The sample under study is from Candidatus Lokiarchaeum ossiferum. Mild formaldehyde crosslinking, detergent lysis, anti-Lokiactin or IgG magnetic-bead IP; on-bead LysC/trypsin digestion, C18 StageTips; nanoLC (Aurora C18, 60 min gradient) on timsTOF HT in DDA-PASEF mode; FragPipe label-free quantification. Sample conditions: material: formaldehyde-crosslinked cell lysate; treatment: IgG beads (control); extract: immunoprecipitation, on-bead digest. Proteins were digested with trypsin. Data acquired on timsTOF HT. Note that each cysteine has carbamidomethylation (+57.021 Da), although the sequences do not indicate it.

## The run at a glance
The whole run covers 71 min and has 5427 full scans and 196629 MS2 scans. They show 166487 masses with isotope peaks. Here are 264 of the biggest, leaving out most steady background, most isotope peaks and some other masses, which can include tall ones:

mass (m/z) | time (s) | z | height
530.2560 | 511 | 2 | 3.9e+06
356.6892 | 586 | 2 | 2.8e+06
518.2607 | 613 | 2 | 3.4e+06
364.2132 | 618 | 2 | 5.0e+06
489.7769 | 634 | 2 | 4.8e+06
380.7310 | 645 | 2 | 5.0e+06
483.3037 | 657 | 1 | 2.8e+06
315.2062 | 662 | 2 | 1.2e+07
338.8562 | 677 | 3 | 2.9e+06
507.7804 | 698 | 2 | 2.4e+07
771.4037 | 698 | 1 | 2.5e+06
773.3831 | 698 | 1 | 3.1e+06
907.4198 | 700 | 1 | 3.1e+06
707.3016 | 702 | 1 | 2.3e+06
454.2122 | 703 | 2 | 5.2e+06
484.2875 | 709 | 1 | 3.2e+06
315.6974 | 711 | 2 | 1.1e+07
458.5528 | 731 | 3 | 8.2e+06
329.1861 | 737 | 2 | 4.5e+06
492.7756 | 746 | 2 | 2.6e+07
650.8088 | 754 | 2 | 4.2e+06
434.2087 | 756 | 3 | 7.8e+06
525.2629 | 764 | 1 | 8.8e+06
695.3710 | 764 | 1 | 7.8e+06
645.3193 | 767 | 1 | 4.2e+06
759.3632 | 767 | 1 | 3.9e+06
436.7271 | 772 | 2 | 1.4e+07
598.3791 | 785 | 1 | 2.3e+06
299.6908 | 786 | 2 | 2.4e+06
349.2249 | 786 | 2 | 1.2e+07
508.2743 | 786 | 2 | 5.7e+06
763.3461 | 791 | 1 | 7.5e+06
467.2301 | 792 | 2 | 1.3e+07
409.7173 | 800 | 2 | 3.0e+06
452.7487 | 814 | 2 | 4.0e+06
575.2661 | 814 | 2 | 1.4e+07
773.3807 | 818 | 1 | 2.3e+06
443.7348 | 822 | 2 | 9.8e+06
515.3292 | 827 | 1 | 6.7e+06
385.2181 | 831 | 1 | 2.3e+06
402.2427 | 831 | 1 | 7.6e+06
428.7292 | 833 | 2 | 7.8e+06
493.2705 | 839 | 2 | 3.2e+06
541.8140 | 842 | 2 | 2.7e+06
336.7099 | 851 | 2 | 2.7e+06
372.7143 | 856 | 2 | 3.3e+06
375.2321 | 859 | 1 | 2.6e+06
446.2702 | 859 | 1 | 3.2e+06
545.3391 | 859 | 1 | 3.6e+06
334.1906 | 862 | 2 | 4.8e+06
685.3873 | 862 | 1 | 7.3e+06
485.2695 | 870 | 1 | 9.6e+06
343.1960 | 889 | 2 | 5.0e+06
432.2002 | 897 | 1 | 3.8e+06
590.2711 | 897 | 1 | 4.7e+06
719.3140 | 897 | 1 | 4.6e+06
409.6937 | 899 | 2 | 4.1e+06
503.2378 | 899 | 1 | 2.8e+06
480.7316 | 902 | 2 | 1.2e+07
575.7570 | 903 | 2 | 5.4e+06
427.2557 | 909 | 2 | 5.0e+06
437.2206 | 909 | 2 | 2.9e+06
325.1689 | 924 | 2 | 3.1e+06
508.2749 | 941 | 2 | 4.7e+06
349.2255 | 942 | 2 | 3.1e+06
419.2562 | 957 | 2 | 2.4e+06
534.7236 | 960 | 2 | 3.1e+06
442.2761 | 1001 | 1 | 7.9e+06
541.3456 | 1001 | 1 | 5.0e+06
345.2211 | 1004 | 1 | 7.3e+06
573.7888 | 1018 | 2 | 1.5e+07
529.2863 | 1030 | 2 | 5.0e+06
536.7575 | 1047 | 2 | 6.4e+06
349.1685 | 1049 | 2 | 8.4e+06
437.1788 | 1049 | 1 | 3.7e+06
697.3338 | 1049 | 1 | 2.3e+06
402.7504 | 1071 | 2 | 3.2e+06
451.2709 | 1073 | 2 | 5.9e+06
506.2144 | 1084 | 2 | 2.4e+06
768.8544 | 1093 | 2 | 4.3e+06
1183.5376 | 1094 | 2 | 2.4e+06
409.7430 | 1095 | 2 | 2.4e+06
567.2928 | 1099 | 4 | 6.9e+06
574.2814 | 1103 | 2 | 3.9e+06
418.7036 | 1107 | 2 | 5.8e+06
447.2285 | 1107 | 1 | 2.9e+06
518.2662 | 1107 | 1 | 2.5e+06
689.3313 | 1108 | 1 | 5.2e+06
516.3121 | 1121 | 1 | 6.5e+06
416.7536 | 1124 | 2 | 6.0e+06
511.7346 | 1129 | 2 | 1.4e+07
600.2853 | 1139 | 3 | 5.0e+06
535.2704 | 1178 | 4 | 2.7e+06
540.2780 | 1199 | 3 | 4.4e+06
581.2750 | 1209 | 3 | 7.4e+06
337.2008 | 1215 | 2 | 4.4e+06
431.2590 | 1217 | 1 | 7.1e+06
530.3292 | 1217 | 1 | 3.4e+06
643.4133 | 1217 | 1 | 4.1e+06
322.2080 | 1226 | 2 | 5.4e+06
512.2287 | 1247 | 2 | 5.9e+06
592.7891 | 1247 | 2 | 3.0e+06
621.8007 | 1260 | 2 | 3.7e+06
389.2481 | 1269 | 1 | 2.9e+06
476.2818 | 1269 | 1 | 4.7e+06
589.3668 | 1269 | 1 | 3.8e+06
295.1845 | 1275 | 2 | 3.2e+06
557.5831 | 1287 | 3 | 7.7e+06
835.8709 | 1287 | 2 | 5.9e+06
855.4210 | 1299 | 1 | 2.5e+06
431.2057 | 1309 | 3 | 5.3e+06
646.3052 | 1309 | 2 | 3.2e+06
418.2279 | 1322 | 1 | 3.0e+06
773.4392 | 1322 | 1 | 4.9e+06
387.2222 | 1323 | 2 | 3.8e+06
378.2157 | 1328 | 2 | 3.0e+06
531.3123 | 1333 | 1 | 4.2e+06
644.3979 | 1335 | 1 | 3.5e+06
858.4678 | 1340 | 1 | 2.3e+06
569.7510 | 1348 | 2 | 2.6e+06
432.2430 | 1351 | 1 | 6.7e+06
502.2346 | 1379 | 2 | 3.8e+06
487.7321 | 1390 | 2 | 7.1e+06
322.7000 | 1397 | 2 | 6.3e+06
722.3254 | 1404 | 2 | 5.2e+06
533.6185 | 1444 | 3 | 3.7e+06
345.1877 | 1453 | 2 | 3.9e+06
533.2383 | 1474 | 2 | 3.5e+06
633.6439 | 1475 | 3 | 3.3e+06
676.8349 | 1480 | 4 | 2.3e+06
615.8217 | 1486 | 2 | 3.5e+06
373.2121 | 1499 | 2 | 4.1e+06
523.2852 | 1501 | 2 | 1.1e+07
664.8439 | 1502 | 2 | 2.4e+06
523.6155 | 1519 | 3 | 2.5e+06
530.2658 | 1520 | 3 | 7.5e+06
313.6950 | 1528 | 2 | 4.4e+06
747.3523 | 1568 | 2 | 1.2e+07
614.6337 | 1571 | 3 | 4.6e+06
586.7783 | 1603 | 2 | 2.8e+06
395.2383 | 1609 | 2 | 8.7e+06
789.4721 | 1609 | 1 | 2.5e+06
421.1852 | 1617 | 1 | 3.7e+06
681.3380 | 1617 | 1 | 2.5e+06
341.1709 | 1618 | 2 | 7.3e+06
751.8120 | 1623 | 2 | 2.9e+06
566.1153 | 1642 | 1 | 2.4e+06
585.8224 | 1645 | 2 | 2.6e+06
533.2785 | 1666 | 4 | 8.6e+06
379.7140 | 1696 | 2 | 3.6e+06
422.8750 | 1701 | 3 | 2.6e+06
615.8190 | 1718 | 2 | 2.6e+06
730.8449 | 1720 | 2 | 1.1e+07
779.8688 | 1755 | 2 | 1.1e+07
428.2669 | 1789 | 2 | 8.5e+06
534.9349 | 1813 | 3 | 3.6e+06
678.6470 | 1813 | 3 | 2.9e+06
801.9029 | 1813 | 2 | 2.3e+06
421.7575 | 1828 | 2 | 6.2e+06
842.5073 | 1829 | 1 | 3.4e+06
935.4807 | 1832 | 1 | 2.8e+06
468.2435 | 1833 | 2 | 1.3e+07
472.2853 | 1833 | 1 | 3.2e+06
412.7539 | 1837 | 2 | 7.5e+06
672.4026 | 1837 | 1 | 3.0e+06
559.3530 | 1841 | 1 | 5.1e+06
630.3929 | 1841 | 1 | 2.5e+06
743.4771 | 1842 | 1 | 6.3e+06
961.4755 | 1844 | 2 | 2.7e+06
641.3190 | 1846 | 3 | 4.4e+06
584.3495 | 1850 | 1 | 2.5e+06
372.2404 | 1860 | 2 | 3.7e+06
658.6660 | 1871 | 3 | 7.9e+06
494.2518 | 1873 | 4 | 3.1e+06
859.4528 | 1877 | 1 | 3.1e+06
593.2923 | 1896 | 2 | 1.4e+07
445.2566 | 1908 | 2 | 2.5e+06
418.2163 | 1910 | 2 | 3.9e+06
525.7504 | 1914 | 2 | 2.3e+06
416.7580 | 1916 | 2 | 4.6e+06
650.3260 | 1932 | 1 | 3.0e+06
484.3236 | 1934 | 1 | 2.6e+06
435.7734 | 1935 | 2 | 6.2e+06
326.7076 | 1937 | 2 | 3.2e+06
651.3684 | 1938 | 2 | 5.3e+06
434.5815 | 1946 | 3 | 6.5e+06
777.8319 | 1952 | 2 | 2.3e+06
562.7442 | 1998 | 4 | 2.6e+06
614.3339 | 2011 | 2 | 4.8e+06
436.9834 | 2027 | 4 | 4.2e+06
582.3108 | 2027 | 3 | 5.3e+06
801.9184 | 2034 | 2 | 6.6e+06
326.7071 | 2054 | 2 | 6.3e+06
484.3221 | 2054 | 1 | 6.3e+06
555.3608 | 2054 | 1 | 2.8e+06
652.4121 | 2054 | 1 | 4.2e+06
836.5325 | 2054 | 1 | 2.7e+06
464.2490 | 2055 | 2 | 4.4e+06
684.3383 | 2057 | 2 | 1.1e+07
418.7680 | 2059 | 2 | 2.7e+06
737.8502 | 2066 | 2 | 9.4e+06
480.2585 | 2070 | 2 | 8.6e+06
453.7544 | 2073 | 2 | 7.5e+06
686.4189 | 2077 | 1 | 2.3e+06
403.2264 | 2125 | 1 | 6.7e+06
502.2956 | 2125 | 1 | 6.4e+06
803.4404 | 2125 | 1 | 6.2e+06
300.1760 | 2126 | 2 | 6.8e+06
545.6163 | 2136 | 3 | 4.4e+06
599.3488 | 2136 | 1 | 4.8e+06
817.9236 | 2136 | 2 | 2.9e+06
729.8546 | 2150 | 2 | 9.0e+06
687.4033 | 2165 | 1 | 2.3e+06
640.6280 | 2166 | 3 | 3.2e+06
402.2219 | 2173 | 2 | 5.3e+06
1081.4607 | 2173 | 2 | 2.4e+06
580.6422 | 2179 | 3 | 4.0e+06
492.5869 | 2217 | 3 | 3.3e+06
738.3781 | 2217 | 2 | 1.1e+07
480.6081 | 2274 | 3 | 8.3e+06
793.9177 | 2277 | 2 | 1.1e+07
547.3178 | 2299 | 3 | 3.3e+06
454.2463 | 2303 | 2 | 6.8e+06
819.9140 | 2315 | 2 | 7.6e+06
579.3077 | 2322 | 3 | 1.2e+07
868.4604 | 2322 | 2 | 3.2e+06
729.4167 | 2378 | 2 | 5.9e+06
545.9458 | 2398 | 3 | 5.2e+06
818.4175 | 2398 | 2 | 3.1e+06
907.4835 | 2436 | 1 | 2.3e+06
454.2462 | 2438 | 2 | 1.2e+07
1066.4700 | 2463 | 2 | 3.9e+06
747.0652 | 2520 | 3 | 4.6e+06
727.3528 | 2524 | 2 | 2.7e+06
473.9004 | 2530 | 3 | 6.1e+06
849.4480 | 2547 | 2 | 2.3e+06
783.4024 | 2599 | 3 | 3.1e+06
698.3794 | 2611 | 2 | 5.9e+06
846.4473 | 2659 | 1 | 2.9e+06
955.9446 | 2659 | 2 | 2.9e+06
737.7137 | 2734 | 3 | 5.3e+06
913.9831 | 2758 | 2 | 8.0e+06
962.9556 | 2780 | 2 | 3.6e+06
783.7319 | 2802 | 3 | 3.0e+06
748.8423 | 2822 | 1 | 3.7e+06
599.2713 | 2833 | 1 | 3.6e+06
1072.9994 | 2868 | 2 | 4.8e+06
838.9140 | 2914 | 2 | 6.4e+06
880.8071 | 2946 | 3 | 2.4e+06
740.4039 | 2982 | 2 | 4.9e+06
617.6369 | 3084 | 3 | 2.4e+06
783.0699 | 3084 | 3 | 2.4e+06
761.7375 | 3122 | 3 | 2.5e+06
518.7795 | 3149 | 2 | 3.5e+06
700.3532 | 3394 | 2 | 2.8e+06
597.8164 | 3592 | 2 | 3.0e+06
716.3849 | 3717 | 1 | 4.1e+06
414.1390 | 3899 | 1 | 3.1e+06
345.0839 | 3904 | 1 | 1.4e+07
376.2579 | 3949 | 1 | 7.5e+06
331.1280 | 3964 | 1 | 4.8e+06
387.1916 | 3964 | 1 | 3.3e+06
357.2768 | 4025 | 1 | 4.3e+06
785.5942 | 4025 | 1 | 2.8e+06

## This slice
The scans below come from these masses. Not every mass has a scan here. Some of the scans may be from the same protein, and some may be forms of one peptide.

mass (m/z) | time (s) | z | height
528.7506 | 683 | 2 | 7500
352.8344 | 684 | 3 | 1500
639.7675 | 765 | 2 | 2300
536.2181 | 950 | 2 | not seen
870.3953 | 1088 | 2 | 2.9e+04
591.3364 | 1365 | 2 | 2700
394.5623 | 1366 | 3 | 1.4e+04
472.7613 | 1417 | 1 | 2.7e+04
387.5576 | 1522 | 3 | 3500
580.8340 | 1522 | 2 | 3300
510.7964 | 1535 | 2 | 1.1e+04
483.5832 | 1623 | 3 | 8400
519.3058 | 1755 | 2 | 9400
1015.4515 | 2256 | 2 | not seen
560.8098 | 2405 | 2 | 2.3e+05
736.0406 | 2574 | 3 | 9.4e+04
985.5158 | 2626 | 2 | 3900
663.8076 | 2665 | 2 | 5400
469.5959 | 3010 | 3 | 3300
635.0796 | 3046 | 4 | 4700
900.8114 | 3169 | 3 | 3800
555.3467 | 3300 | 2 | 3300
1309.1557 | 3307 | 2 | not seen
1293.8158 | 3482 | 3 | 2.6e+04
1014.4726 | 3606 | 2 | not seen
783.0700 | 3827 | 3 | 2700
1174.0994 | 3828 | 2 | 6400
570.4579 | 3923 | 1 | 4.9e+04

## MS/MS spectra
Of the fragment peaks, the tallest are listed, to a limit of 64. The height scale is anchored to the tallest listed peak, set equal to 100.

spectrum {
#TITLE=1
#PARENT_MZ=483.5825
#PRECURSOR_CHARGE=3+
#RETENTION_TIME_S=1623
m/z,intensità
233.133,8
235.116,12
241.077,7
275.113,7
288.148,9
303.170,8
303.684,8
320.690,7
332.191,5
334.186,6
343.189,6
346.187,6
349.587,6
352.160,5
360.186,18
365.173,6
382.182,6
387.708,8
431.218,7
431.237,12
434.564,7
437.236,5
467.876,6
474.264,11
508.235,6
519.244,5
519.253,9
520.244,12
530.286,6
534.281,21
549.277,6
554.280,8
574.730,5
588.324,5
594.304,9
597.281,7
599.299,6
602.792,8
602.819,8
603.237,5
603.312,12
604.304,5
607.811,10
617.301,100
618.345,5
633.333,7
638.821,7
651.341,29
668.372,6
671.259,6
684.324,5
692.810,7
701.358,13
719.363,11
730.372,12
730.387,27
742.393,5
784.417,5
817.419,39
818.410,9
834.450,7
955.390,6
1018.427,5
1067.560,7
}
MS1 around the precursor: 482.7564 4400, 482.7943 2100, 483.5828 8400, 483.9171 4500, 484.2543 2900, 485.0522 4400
Annotation:
431.237,y3 +QQR
617.301,y5 +GE
730.387,y6 +I
817.419,y7 +S
1067.560,y9 +HL
534.281,y9++
602.819,y10++ +H
651.341,y11++ +P
434.564,y11+++
519.244,b4
719.363,b6 +LS
360.186,b6++
594.304,y10-NH3++
701.358,b6-H2O
Likeliest peptide: FPHHLSIGEQQR
Estimated probability: 0.99

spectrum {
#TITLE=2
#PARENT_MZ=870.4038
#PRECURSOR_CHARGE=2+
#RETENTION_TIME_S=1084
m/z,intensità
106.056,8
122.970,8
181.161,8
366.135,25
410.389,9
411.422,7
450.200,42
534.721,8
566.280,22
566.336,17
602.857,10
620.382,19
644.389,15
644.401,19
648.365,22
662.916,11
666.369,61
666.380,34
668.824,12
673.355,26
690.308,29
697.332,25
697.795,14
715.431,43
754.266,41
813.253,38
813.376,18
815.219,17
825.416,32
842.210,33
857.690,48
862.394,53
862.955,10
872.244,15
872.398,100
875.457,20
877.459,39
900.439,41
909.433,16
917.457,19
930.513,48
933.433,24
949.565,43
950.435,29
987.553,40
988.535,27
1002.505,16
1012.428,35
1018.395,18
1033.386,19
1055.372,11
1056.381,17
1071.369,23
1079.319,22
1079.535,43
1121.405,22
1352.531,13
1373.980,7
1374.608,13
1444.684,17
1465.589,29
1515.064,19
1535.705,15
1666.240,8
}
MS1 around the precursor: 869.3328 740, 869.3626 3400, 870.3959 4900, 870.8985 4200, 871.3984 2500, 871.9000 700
Annotation: none
Likeliest peptide: not identified

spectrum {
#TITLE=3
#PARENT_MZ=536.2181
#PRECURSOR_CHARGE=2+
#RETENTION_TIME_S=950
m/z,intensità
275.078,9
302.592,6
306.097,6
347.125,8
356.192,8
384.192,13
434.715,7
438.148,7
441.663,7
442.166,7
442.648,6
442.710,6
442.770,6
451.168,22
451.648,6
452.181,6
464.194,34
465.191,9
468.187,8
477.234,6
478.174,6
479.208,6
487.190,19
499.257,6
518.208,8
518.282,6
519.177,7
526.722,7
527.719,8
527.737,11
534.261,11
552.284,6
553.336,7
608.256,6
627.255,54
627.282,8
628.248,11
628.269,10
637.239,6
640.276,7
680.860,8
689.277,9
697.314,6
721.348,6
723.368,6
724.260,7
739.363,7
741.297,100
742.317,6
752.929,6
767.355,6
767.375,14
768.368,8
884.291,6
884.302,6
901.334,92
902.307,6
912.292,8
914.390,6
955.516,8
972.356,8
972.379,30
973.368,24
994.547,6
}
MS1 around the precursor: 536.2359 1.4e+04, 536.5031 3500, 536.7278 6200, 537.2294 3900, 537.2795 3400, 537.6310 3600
Annotation:
464.194,y3 +CER
627.255,y4 +Y
741.297,y5 +N
901.334,y6 +C
451.168,y6++
972.356,y7 +A
608.256,b5
724.260,y5-NH3
884.302,y6-NH3
442.166,y6-H2O++
442.648,y6-NH3++
478.174,y7-NH3++
Likeliest peptide: VACNYCER
Estimated probability: 0.99

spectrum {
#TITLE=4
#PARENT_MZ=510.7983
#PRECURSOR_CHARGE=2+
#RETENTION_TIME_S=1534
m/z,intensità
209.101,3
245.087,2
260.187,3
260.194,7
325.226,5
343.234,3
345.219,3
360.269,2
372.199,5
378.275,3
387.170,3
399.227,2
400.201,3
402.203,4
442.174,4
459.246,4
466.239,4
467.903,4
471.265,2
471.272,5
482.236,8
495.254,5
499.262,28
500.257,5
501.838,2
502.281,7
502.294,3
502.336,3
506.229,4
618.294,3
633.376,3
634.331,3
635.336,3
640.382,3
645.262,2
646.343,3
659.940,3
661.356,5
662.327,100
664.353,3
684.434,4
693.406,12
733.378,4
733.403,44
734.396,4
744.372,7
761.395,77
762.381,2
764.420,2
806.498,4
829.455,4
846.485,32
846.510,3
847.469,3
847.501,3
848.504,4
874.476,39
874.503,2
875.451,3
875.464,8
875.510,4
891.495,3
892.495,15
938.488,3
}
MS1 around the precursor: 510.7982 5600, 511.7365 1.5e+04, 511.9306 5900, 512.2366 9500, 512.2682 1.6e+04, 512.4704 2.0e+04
Annotation:
260.194,y2 +LK
499.262,b4
662.327,b5 +Y
761.395,b6 +V
874.476,b7 +L
733.403,y6-NH3
482.236,b4-NH3
744.372,b6-NH3
372.199,a3
471.265,a4
634.331,a5
846.485,a7
502.281,p-NH3++
Likeliest peptide: RNEVYVLK
Estimated probability: 0.95

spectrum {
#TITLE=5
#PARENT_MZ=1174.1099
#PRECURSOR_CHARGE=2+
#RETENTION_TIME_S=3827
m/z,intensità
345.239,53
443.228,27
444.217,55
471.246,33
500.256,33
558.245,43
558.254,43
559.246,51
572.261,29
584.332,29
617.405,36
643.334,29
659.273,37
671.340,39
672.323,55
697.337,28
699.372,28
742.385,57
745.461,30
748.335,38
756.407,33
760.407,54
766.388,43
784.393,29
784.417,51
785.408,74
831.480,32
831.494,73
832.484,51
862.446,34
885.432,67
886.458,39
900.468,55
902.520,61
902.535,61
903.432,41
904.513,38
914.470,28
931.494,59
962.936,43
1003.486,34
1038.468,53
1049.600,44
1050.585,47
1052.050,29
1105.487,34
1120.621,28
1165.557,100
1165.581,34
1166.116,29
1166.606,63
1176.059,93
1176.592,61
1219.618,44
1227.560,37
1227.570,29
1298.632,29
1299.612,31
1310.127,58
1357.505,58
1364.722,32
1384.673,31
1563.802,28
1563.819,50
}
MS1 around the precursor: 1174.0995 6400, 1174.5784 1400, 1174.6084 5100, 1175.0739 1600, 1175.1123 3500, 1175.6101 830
Annotation:
831.494,y8
902.535,y9 +A
1049.600,y10 +F
1120.621,y11 +A
1563.802,y15
558.245,b5
784.417,b7 +LI
1227.570,b11
1298.632,b12 +A
766.388,b7-H2O
1165.581,p-NH3++
Likeliest peptide: VDDLDLIEANEAFASQSLAVVK
Estimated probability: 0.90

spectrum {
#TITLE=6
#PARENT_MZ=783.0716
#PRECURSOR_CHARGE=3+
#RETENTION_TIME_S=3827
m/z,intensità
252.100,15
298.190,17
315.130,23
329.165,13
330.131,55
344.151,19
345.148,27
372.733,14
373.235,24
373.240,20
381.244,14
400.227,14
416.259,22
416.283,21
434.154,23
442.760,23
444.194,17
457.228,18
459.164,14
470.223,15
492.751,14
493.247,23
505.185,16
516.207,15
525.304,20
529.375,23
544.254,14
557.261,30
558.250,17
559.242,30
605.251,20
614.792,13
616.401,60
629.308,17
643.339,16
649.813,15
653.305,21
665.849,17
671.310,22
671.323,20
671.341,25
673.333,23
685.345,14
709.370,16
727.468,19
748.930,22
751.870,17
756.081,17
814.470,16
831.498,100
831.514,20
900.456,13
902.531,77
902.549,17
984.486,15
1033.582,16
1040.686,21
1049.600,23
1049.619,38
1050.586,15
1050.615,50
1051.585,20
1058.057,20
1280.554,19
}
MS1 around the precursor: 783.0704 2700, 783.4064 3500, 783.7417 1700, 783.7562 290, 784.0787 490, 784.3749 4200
The same neutral mass as scan 5, in a different charge state and at about the same time. Recurring here: scan 5's b5, y8, y9 and y10.
Annotation:
416.283,y4
529.375,y5 +L
616.401,y6 +S
372.733,y7++ +Q
831.498,y8 +S
416.259,y8++
902.531,y9 +A
1049.600,y10 +F
525.304,y10++
330.131,b3 +VDD
558.250,b5 +LD
671.323,b6 +L
984.486,b9 +IEA
814.470,y8-NH3
442.760,y9-H2O++
709.370,y14-NH3++
1058.057,y20-H2O++
653.305,b6-H2O
315.130,internal EAN
457.228,internal DLDL
Likeliest peptide: VDDLDLIEANEAFASQSLAVVK
Estimated probability: 0.99

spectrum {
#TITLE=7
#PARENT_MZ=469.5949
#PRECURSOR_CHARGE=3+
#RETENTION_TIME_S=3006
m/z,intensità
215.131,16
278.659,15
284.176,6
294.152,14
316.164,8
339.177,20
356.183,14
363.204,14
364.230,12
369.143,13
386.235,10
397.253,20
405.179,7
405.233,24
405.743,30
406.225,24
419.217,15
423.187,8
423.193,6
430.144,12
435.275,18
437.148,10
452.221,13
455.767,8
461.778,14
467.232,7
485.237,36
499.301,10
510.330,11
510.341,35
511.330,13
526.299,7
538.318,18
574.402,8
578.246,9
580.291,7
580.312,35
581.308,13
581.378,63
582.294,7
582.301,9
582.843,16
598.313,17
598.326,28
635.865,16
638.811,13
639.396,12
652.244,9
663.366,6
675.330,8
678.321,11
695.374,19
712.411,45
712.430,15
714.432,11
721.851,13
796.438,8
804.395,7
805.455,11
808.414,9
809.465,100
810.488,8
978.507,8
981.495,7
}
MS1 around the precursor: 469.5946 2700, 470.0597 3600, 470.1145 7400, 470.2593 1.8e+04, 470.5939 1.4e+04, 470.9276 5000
Annotation:
284.176,y2 +HK
397.253,y3 +L
510.341,y4 +L
581.378,y5 +A
712.411,y6 +M
809.465,y7 +P
405.233,y7++
461.778,y8++ +L
526.299,y9++ +E
582.843,y10++ +I
485.237,b4
598.313,b5 +L
695.374,b6 +P
467.232,b4-H2O
580.312,b5-H2O
808.414,b7-H2O
364.230,internal LLH
663.366,internal PMALLH
Likeliest peptide: QNIELPMALLHK
Estimated probability: 0.99

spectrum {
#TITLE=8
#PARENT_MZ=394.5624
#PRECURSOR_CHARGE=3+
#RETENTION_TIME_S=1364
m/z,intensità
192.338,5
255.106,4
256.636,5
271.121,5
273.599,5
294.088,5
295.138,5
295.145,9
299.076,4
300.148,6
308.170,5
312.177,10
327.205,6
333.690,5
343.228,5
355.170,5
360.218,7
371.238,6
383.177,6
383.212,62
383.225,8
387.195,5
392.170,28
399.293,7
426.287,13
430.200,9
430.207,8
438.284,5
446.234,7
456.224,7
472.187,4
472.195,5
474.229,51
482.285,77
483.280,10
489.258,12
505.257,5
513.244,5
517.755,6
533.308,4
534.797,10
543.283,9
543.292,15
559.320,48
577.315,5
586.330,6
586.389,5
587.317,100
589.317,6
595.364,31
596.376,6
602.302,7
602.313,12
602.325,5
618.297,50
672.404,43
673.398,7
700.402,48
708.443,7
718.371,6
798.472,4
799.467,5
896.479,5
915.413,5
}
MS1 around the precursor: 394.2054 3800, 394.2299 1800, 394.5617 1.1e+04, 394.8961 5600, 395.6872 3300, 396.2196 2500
Annotation:
312.177,y2 +HR
383.212,y3 +A
482.285,y4 +V
595.364,y5 +I
708.443,y6 +L
474.229,b4
587.317,b5 +L
700.402,b6 +I
799.467,b7 +V
255.106,b2-NH3
355.170,b3-H2O
456.224,b4-H2O
446.234,a4
559.320,a5
672.404,a6
308.170,internal VAH
Likeliest peptide: DRTTLIVAHR
Estimated probability: 0.99

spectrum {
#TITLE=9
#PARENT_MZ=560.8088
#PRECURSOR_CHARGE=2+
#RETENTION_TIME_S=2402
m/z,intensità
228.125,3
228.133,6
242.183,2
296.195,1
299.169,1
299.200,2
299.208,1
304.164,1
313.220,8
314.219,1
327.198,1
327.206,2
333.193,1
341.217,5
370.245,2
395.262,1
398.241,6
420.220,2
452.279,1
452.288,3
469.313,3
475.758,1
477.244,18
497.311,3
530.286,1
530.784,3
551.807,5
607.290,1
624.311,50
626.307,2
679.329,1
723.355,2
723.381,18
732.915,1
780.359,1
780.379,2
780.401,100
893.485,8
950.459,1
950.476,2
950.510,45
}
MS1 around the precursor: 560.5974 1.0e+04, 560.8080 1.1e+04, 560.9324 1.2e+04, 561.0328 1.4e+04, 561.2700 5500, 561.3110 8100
Annotation: none
Likeliest peptide: no peptide assigned

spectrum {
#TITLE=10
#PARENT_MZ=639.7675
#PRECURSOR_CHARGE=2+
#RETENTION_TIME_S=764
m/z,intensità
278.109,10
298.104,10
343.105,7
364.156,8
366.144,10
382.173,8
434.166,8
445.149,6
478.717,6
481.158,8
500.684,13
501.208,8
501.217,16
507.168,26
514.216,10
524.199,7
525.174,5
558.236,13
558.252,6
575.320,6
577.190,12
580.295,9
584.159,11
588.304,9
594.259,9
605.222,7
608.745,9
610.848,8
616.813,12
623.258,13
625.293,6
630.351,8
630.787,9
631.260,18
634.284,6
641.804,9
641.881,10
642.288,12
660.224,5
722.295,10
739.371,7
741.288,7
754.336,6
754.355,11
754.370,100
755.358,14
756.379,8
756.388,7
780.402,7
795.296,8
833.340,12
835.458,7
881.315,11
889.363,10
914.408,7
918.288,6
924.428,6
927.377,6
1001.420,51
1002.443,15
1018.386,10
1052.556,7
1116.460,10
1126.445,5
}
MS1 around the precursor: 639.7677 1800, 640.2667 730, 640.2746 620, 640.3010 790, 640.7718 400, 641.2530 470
Annotation:
558.252,y4
754.370,y6 +PV
914.408,y7 +C
1001.420,y8 +S
501.217,y8++
558.236,y9++ +N
278.109,b2 +YN
525.174,b4 +SC
881.315,b7 +PVC
1018.386,b8 +H
507.168,b4-H2O
500.684,b8-H2O++
631.260,p-NH3++
Likeliest peptide: YNSCPVCHNK
Estimated probability: 0.99

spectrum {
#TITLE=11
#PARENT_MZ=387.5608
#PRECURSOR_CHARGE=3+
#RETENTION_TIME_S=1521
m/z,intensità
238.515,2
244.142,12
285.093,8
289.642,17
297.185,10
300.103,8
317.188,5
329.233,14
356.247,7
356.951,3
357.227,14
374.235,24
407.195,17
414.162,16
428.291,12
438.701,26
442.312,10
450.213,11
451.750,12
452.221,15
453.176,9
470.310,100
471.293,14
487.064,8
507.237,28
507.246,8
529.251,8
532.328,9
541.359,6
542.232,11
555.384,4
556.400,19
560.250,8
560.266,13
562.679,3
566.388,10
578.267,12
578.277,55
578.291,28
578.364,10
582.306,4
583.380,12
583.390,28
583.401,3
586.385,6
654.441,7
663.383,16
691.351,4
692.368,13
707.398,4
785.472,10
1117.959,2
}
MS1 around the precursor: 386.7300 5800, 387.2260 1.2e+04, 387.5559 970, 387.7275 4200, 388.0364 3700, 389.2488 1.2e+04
Annotation:
578.277,y5
289.642,y5++
691.351,y6 +I
244.142,b2 +SR
357.227,b3 +I
470.310,b4 +I
583.390,b5 +I
560.266,y5-H2O
329.233,a3
442.312,a4
Likeliest peptide: SRIIITDSQK
Estimated probability: 0.90

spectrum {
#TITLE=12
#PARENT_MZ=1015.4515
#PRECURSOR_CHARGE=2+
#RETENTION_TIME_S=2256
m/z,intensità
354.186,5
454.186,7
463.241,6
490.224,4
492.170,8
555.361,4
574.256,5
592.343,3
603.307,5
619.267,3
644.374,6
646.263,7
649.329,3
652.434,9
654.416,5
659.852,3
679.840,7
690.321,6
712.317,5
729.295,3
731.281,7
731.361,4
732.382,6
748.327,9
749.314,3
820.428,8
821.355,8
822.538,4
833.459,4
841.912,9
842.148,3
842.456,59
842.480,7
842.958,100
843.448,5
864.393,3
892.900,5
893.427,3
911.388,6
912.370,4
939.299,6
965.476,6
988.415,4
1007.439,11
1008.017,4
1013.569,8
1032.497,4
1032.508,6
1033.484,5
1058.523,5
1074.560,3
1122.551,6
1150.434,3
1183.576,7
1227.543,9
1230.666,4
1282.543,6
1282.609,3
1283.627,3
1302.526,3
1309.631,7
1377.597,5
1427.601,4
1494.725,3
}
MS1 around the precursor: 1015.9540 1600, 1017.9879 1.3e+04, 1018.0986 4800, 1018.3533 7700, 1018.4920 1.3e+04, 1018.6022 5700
Annotation:
603.307,y5
731.361,y6 +Q
1032.497,y9 +DSV
1282.609,y11 +YS
490.224,b4
619.267,b5 +E
748.327,b6 +E
911.388,b7 +Y
1427.601,b12
892.900,y15-H2O++
731.281,b6-NH3
Likeliest peptide: LNDFEEYSDSVQENNVK
Estimated probability: 0.90

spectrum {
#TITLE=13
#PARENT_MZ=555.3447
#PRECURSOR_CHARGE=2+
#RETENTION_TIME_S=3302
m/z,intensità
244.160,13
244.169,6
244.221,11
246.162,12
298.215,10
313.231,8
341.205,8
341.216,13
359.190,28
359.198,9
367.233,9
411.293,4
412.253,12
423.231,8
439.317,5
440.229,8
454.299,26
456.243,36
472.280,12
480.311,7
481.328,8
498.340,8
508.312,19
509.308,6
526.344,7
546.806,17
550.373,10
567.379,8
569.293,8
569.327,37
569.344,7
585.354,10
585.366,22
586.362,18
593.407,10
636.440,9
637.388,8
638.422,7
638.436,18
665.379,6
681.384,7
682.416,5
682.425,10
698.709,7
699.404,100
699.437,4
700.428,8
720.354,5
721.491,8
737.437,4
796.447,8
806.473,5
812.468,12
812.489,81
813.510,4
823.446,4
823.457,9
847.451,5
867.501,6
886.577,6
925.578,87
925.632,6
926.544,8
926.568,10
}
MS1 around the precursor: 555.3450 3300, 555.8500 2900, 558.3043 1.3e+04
Annotation:
244.169,y2 +PK
359.190,y3 +D
472.280,y4 +I
585.366,y5 +I
699.404,y6 +N
812.489,y7 +L
925.578,y8 +I
298.215,b3 +ALI
411.293,b4 +L
638.422,b6 +NI
681.384,y6-H2O
341.205,y6-H2O++
508.312,b5-NH3
456.243,internal NIID
Likeliest peptide: ALILNIIDPK
Estimated probability: 0.99

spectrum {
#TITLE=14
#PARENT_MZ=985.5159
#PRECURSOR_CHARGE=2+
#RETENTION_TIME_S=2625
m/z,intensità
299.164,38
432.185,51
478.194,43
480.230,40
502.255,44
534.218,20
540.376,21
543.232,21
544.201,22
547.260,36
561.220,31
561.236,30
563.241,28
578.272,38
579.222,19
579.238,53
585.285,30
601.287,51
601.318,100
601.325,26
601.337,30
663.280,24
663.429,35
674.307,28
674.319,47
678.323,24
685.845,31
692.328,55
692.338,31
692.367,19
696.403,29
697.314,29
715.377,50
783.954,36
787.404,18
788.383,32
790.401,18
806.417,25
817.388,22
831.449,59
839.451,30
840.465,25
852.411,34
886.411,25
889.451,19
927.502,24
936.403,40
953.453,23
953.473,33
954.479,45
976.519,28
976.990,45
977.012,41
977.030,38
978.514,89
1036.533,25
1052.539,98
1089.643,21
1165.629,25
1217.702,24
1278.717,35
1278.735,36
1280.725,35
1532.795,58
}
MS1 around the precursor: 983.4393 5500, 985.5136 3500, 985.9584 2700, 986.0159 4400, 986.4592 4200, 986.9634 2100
Annotation:
601.318,y5
852.411,y7 +HN
953.473,y8 +T
1052.539,y9 +V
1165.629,y10 +I
1278.717,y11 +L
696.403,y12++ +I
839.451,y15++ +NAT
478.194,b4
579.238,b5 +T
692.328,b6 +I
561.236,b5-H2O
674.319,b6-H2O
787.404,b7-H2O
788.383,b7-NH3
976.519,p-H2O++
977.012,p-NH3++
Likeliest peptide: EYNATILIVTHNPEVEK
Estimated probability: 0.99

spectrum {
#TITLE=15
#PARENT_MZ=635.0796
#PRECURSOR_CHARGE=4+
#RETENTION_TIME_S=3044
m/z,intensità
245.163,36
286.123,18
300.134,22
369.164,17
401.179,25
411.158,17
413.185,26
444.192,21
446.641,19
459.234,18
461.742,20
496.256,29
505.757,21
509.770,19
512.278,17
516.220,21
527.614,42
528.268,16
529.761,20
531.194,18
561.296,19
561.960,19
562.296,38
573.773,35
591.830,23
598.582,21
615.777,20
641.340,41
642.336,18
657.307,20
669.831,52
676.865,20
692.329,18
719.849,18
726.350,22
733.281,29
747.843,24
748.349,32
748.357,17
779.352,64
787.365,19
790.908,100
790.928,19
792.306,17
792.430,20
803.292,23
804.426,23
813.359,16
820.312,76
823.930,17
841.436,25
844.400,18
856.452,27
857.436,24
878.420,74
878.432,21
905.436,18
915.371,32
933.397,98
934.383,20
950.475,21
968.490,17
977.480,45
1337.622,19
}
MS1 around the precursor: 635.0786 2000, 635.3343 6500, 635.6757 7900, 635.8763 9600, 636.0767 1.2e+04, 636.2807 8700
Annotation:
968.490,y10
641.340,y13++ +TIV
676.865,y14++ +A
790.908,y16++ +PM
527.614,y16+++
841.436,y17++ +T
561.296,y17+++
856.452,b8
950.475,y10-H2O
726.350,b7-NH3
Likeliest peptide: EKADELGLTPMATIVSHASAGVDPK
Estimated probability: 0.60

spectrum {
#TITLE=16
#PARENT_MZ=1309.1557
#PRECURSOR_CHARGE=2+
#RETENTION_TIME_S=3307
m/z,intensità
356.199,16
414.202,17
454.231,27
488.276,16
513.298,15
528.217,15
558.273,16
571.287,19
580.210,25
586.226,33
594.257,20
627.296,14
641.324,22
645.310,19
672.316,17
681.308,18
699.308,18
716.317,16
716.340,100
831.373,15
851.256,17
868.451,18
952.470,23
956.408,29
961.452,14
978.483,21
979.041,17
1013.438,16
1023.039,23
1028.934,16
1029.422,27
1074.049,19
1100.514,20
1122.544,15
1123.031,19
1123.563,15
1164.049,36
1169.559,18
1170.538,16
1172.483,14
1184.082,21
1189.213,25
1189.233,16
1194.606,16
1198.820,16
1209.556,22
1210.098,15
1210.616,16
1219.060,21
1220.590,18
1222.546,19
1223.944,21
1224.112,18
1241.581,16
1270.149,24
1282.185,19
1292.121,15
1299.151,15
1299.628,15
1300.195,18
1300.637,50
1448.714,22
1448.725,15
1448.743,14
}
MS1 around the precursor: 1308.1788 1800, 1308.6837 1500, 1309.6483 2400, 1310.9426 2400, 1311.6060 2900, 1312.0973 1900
Annotation:
1448.725,y14
716.340,b8
1169.559,b12
961.452,y9-H2O
528.217,b6-H2O
586.226,b7-NH3
699.308,b8-NH3
1300.637,p-NH3++
Likeliest peptide: QASMGAGIPQEVPASTINMICGSGLK
Estimated probability: 0.60

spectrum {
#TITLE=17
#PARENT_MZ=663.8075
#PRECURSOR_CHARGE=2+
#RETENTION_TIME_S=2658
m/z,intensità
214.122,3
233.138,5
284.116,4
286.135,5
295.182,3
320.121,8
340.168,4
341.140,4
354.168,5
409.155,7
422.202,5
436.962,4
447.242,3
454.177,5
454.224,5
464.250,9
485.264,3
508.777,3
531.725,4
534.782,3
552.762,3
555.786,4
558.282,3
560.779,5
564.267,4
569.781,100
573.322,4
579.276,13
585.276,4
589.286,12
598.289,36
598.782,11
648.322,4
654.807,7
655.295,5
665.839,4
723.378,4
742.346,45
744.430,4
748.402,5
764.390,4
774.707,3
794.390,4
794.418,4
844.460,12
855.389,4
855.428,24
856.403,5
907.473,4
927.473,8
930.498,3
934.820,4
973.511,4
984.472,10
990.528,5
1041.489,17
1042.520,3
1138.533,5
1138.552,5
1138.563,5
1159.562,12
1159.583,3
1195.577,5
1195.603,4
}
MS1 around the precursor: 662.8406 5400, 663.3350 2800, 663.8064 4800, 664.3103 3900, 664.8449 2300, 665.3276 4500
Annotation:
464.250,y4
579.276,y5 +D
742.346,y6 +Y
855.428,y7 +L
984.472,y8 +E
1041.489,y9 +G
1138.552,y10 +P
569.781,y10++
1195.577,y11 +G
598.289,y11++
585.276,b6
560.779,y10-H2O++
589.286,y11-H2O++
454.177,b5-H2O
654.807,p-H2O++
655.295,p-NH3++
Likeliest peptide: MGPGELYDSMVK
Estimated probability: 0.99

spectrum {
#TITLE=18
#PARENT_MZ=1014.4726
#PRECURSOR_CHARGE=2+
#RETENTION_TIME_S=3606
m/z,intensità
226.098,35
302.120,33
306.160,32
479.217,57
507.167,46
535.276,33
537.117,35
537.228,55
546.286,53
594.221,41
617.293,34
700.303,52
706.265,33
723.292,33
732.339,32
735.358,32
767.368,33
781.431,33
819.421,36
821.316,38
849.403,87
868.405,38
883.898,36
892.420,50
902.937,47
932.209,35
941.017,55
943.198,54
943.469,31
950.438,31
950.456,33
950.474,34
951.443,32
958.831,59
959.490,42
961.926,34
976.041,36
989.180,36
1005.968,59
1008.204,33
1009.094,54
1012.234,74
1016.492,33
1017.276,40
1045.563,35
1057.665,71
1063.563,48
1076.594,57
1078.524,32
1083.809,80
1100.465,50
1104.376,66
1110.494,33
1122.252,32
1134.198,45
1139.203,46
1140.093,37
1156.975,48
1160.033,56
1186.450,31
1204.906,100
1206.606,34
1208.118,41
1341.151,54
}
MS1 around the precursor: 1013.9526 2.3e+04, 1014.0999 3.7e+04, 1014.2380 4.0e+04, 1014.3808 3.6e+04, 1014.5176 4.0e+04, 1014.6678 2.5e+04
Annotation:
306.160,y2 +MR
735.358,y6
849.403,y7 +N
950.456,y8 +T
1078.524,y9 +Q
892.420,y15++
723.292,b6
950.438,b8 +NL
883.898,y15-NH3++
1005.968,p-NH3++
951.443,b8 isotope
Likeliest peptide: MLSEFDNLQTNMANLMR
Estimated probability: 0.90

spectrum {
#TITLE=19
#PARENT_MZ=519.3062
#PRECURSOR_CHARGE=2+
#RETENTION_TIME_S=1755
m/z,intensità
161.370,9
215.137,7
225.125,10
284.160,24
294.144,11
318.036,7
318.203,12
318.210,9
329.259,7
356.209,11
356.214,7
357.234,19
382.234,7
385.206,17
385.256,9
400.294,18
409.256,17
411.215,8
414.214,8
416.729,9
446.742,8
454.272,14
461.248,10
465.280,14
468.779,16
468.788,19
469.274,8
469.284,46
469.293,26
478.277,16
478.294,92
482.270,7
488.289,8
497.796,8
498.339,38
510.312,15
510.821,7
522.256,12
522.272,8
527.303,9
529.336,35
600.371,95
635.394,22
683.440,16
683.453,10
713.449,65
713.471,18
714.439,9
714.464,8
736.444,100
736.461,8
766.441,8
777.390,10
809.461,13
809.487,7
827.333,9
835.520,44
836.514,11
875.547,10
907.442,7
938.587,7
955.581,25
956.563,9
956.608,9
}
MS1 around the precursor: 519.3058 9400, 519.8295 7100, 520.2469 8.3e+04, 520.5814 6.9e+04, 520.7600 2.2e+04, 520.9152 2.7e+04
Annotation:
385.256,y3 +IPR
498.339,y4 +L
635.394,y5 +H
318.203,y5++
736.444,y6 +T
835.520,y7 +V
468.788,y8++ +T
766.441,b7
409.256,y7-H2O++
284.160,b3-H2O
385.206,b4-H2O
522.272,b5-H2O
510.312,p-H2O++
465.280,internal THLI
Likeliest peptide: TTVTHLIPR
Estimated probability: 0.99

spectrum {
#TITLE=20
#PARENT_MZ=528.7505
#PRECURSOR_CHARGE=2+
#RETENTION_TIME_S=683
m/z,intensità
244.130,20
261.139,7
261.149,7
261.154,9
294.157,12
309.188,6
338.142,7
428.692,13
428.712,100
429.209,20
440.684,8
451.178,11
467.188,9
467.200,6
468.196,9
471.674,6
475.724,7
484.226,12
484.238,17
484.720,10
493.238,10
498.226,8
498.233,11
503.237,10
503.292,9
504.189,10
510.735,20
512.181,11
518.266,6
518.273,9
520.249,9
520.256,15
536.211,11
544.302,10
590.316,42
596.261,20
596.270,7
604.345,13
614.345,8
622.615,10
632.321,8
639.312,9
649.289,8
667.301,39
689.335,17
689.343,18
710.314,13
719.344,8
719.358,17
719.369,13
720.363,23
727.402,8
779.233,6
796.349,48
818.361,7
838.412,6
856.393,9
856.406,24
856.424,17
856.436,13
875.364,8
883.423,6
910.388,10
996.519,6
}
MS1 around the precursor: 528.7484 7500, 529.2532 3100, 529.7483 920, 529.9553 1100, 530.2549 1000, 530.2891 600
Annotation:
261.154,y2 +NK
503.292,y4 +LE
590.316,y5 +S
719.358,y6 +E
856.424,y7 +H
428.712,y7++
493.238,y8++ +E
338.142,b3 +AEH
467.188,b4 +E
667.301,b6 +SL
796.349,b7 +E
910.388,b8 +N
244.130,y2-NH3
838.412,y7-H2O
484.226,y8-H2O++
484.720,y8-NH3++
536.211,b5-H2O
649.289,b6-H2O
639.312,a6
Likeliest peptide: AEHESLENK
Estimated probability: 0.99

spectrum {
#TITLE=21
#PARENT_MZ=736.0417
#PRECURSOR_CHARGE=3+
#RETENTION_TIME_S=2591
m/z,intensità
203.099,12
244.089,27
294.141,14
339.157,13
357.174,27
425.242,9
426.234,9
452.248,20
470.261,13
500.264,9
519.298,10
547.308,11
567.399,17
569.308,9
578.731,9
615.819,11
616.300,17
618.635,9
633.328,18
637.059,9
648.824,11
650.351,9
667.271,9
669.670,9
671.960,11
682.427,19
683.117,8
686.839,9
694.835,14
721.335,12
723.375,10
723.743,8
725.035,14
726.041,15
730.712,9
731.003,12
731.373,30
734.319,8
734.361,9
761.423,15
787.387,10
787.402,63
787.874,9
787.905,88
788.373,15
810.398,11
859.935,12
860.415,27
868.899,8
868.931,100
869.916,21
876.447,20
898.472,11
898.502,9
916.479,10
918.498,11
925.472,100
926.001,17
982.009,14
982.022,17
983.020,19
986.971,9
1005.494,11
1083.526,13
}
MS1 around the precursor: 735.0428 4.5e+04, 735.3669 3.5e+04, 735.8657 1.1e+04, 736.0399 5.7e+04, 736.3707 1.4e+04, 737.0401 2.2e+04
Annotation:
519.298,y5
761.423,y7 +EI
876.447,y8 +D
1005.494,y9 +E
694.835,y13++
787.402,y15++ +GK
868.931,y16++ +Y
925.472,y17++ +L
982.009,y18++ +I
244.089,b2 +EN
357.174,b3 +I
470.261,b4 +L
633.328,b5 +Y
787.874,b14++
859.935,y16-H2O++
860.415,y16-NH3++
916.479,y17-H2O++
452.248,b4-H2O
616.300,b5-NH3
898.472,b8-NH3
1083.526,b10-NH3
787.905,y15++ isotope
788.373,b14++ isotope
Likeliest peptide: ENILYGKPNATEDEIVMAAK
Estimated probability: 0.99

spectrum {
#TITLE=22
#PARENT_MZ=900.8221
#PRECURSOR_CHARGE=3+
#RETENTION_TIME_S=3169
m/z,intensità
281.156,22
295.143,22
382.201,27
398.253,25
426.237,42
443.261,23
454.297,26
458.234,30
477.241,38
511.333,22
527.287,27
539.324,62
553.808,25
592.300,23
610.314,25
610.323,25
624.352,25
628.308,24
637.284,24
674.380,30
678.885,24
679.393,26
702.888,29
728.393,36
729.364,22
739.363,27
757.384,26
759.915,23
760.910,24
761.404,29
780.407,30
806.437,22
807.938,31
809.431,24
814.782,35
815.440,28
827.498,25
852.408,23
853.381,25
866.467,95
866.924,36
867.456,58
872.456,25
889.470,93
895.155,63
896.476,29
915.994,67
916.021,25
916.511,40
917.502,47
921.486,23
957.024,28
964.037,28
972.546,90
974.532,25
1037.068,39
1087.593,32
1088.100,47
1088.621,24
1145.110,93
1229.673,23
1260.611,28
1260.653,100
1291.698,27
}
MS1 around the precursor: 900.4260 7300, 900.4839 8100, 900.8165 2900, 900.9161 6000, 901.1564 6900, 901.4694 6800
Annotation:
728.393,y8
553.808,y12++
674.380,y15++ +GAI
702.888,y16++ +G
759.915,y17++ +N
809.431,y18++ +V
866.467,y19++ +N
915.994,y20++ +V
972.546,y21++ +I
1037.068,y22++ +E
1087.593,y23++ +T
1229.673,y26++ +GLN
527.287,b5
757.384,b7 +TE
964.037,y21-NH3++
610.323,b6-H2O
739.363,b7-H2O
895.155,p-NH3+++
426.237,internal PIGAS
1088.100,y23++ isotope
Likeliest peptide: ELGLNTEIVNVNGGAIAIGHPIGASGAR
Estimated probability: 0.90

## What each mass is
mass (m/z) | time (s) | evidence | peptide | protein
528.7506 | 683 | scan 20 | AEHESLENK | IFT52 GIFT domain-containing protein (A0ABY6HUI4)
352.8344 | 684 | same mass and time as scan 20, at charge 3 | AEHESLENK | IFT52 GIFT domain-containing protein (A0ABY6HUI4)
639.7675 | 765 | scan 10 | YNSCPVCHNK | RING-type domain-containing protein (A0ABY6HWA4)
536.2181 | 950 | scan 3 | VACNYCER | pyrI
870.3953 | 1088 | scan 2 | unlabelled | -
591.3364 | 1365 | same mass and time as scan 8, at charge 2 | DRTTLIVAHR | Vitamin B12 import ATP-binding protein BtuD (A0ABY6HW00)
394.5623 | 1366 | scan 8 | DRTTLIVAHR | Vitamin B12 import ATP-binding protein BtuD (A0ABY6HW00)
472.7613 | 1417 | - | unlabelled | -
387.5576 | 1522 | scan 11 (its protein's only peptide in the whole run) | SRIIITDSQK | DNA mismatch repair proteins mutS family domain-containing protein (A0ABY6HXY5) (rests on one peptide)
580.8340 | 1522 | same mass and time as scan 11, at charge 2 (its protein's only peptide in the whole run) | SRIIITDSQK | DNA mismatch repair proteins mutS family domain-containing protein (A0ABY6HXY5) (rests on one peptide)
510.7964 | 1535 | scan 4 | RNEVYVLK | ABC transporter ATP-binding protein (A0ABY6I1E7)
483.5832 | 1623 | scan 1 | FPHHLSIGEQQR | ABC transporter ATP-binding protein (A0ABY6HLY2)
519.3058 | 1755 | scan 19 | TTVTHLIPR | Vitamin B12 import ATP-binding protein BtuD (A0ABY6HW00)
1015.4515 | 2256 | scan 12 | LNDFEEYSDSVQENNVK | RING-type domain-containing protein (A0ABY6HWA4)
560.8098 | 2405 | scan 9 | unlabelled | -
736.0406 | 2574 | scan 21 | ENILYGKPNATEDEIVMAAK | Vitamin B12 import ATP-binding protein BtuD (A0ABY6HW00)
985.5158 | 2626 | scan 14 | EYNATILIVTHNPEVEK | ABC transporter ATP-binding protein (A0ABY6HLY2)
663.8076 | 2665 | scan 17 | MGPGELYDSMVK | 3-ketoacyl-CoA thiolase (A0ABY6HTA3)
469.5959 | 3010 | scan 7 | QNIELPMALLHK | ABC transporter ATP-binding protein (A0ABY6HLY2)
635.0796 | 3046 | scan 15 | EKADELGLTPMATIVSHASAGVDPK (uncertain) | 3-ketoacyl-CoA thiolase (A0ABY6HTA3), if the peptide is right
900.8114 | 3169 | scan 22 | ELGLNTEIVNVNGGAIAIGHPIGASGAR | 3-ketoacyl-CoA thiolase (A0ABY6HTA3)
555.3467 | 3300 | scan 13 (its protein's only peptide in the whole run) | ALILNIIDPK | AAA+ ATPase domain-containing protein (A0ABY6HXK8) (rests on one peptide)
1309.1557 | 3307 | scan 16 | QASMGAGIPQEVPASTINMICGSGLK (uncertain) | 3-ketoacyl-CoA thiolase (A0ABY6HTA3), if the peptide is right
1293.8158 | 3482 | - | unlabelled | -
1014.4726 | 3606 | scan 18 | MLSEFDNLQTNMANLMR | IFT52 GIFT domain-containing protein (A0ABY6HUI4)
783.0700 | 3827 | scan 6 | VDDLDLIEANEAFASQSLAVVK | 3-ketoacyl-CoA thiolase (A0ABY6HTA3)
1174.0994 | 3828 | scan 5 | VDDLDLIEANEAFASQSLAVVK | 3-ketoacyl-CoA thiolase (A0ABY6HTA3)
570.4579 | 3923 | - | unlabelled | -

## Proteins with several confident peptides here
- Scans 1, 7 and 14: 3 peptides of ABC transporter ATP-binding protein (NEF87_000675, A0ABY6HLY2). These scans cover residues 109-120, 145-156 and 197-213 of its 231 residues.
- Scans 5, 6, 17 and 22: 3 peptides of 3-ketoacyl-CoA thiolase (NEF87_002392, A0ABY6HTA3). These scans cover residues 134-145 and 308-357 of its 392 residues. Scans 15 and 16 may belong here too.
- Scans 8, 19 and 21: 3 peptides of Vitamin B12 import ATP-binding protein BtuD (NEF87_003970, A0ABY6HW00). These scans cover residues 376-384, 428-447 and 521-530 of its 582 residues.
- Scans 10 and 12: 2 peptides of RING-type domain-containing protein (NEF87_004086, A0ABY6HWA4). These scans cover residues 378-394 and 621-630 of its 646 residues.
- Scans 18 and 20: 2 peptides of IFT52 GIFT domain-containing protein (NEF87_003477, A0ABY6HUI4). These scans cover residues 297-313 and 437-445 of its 497 residues.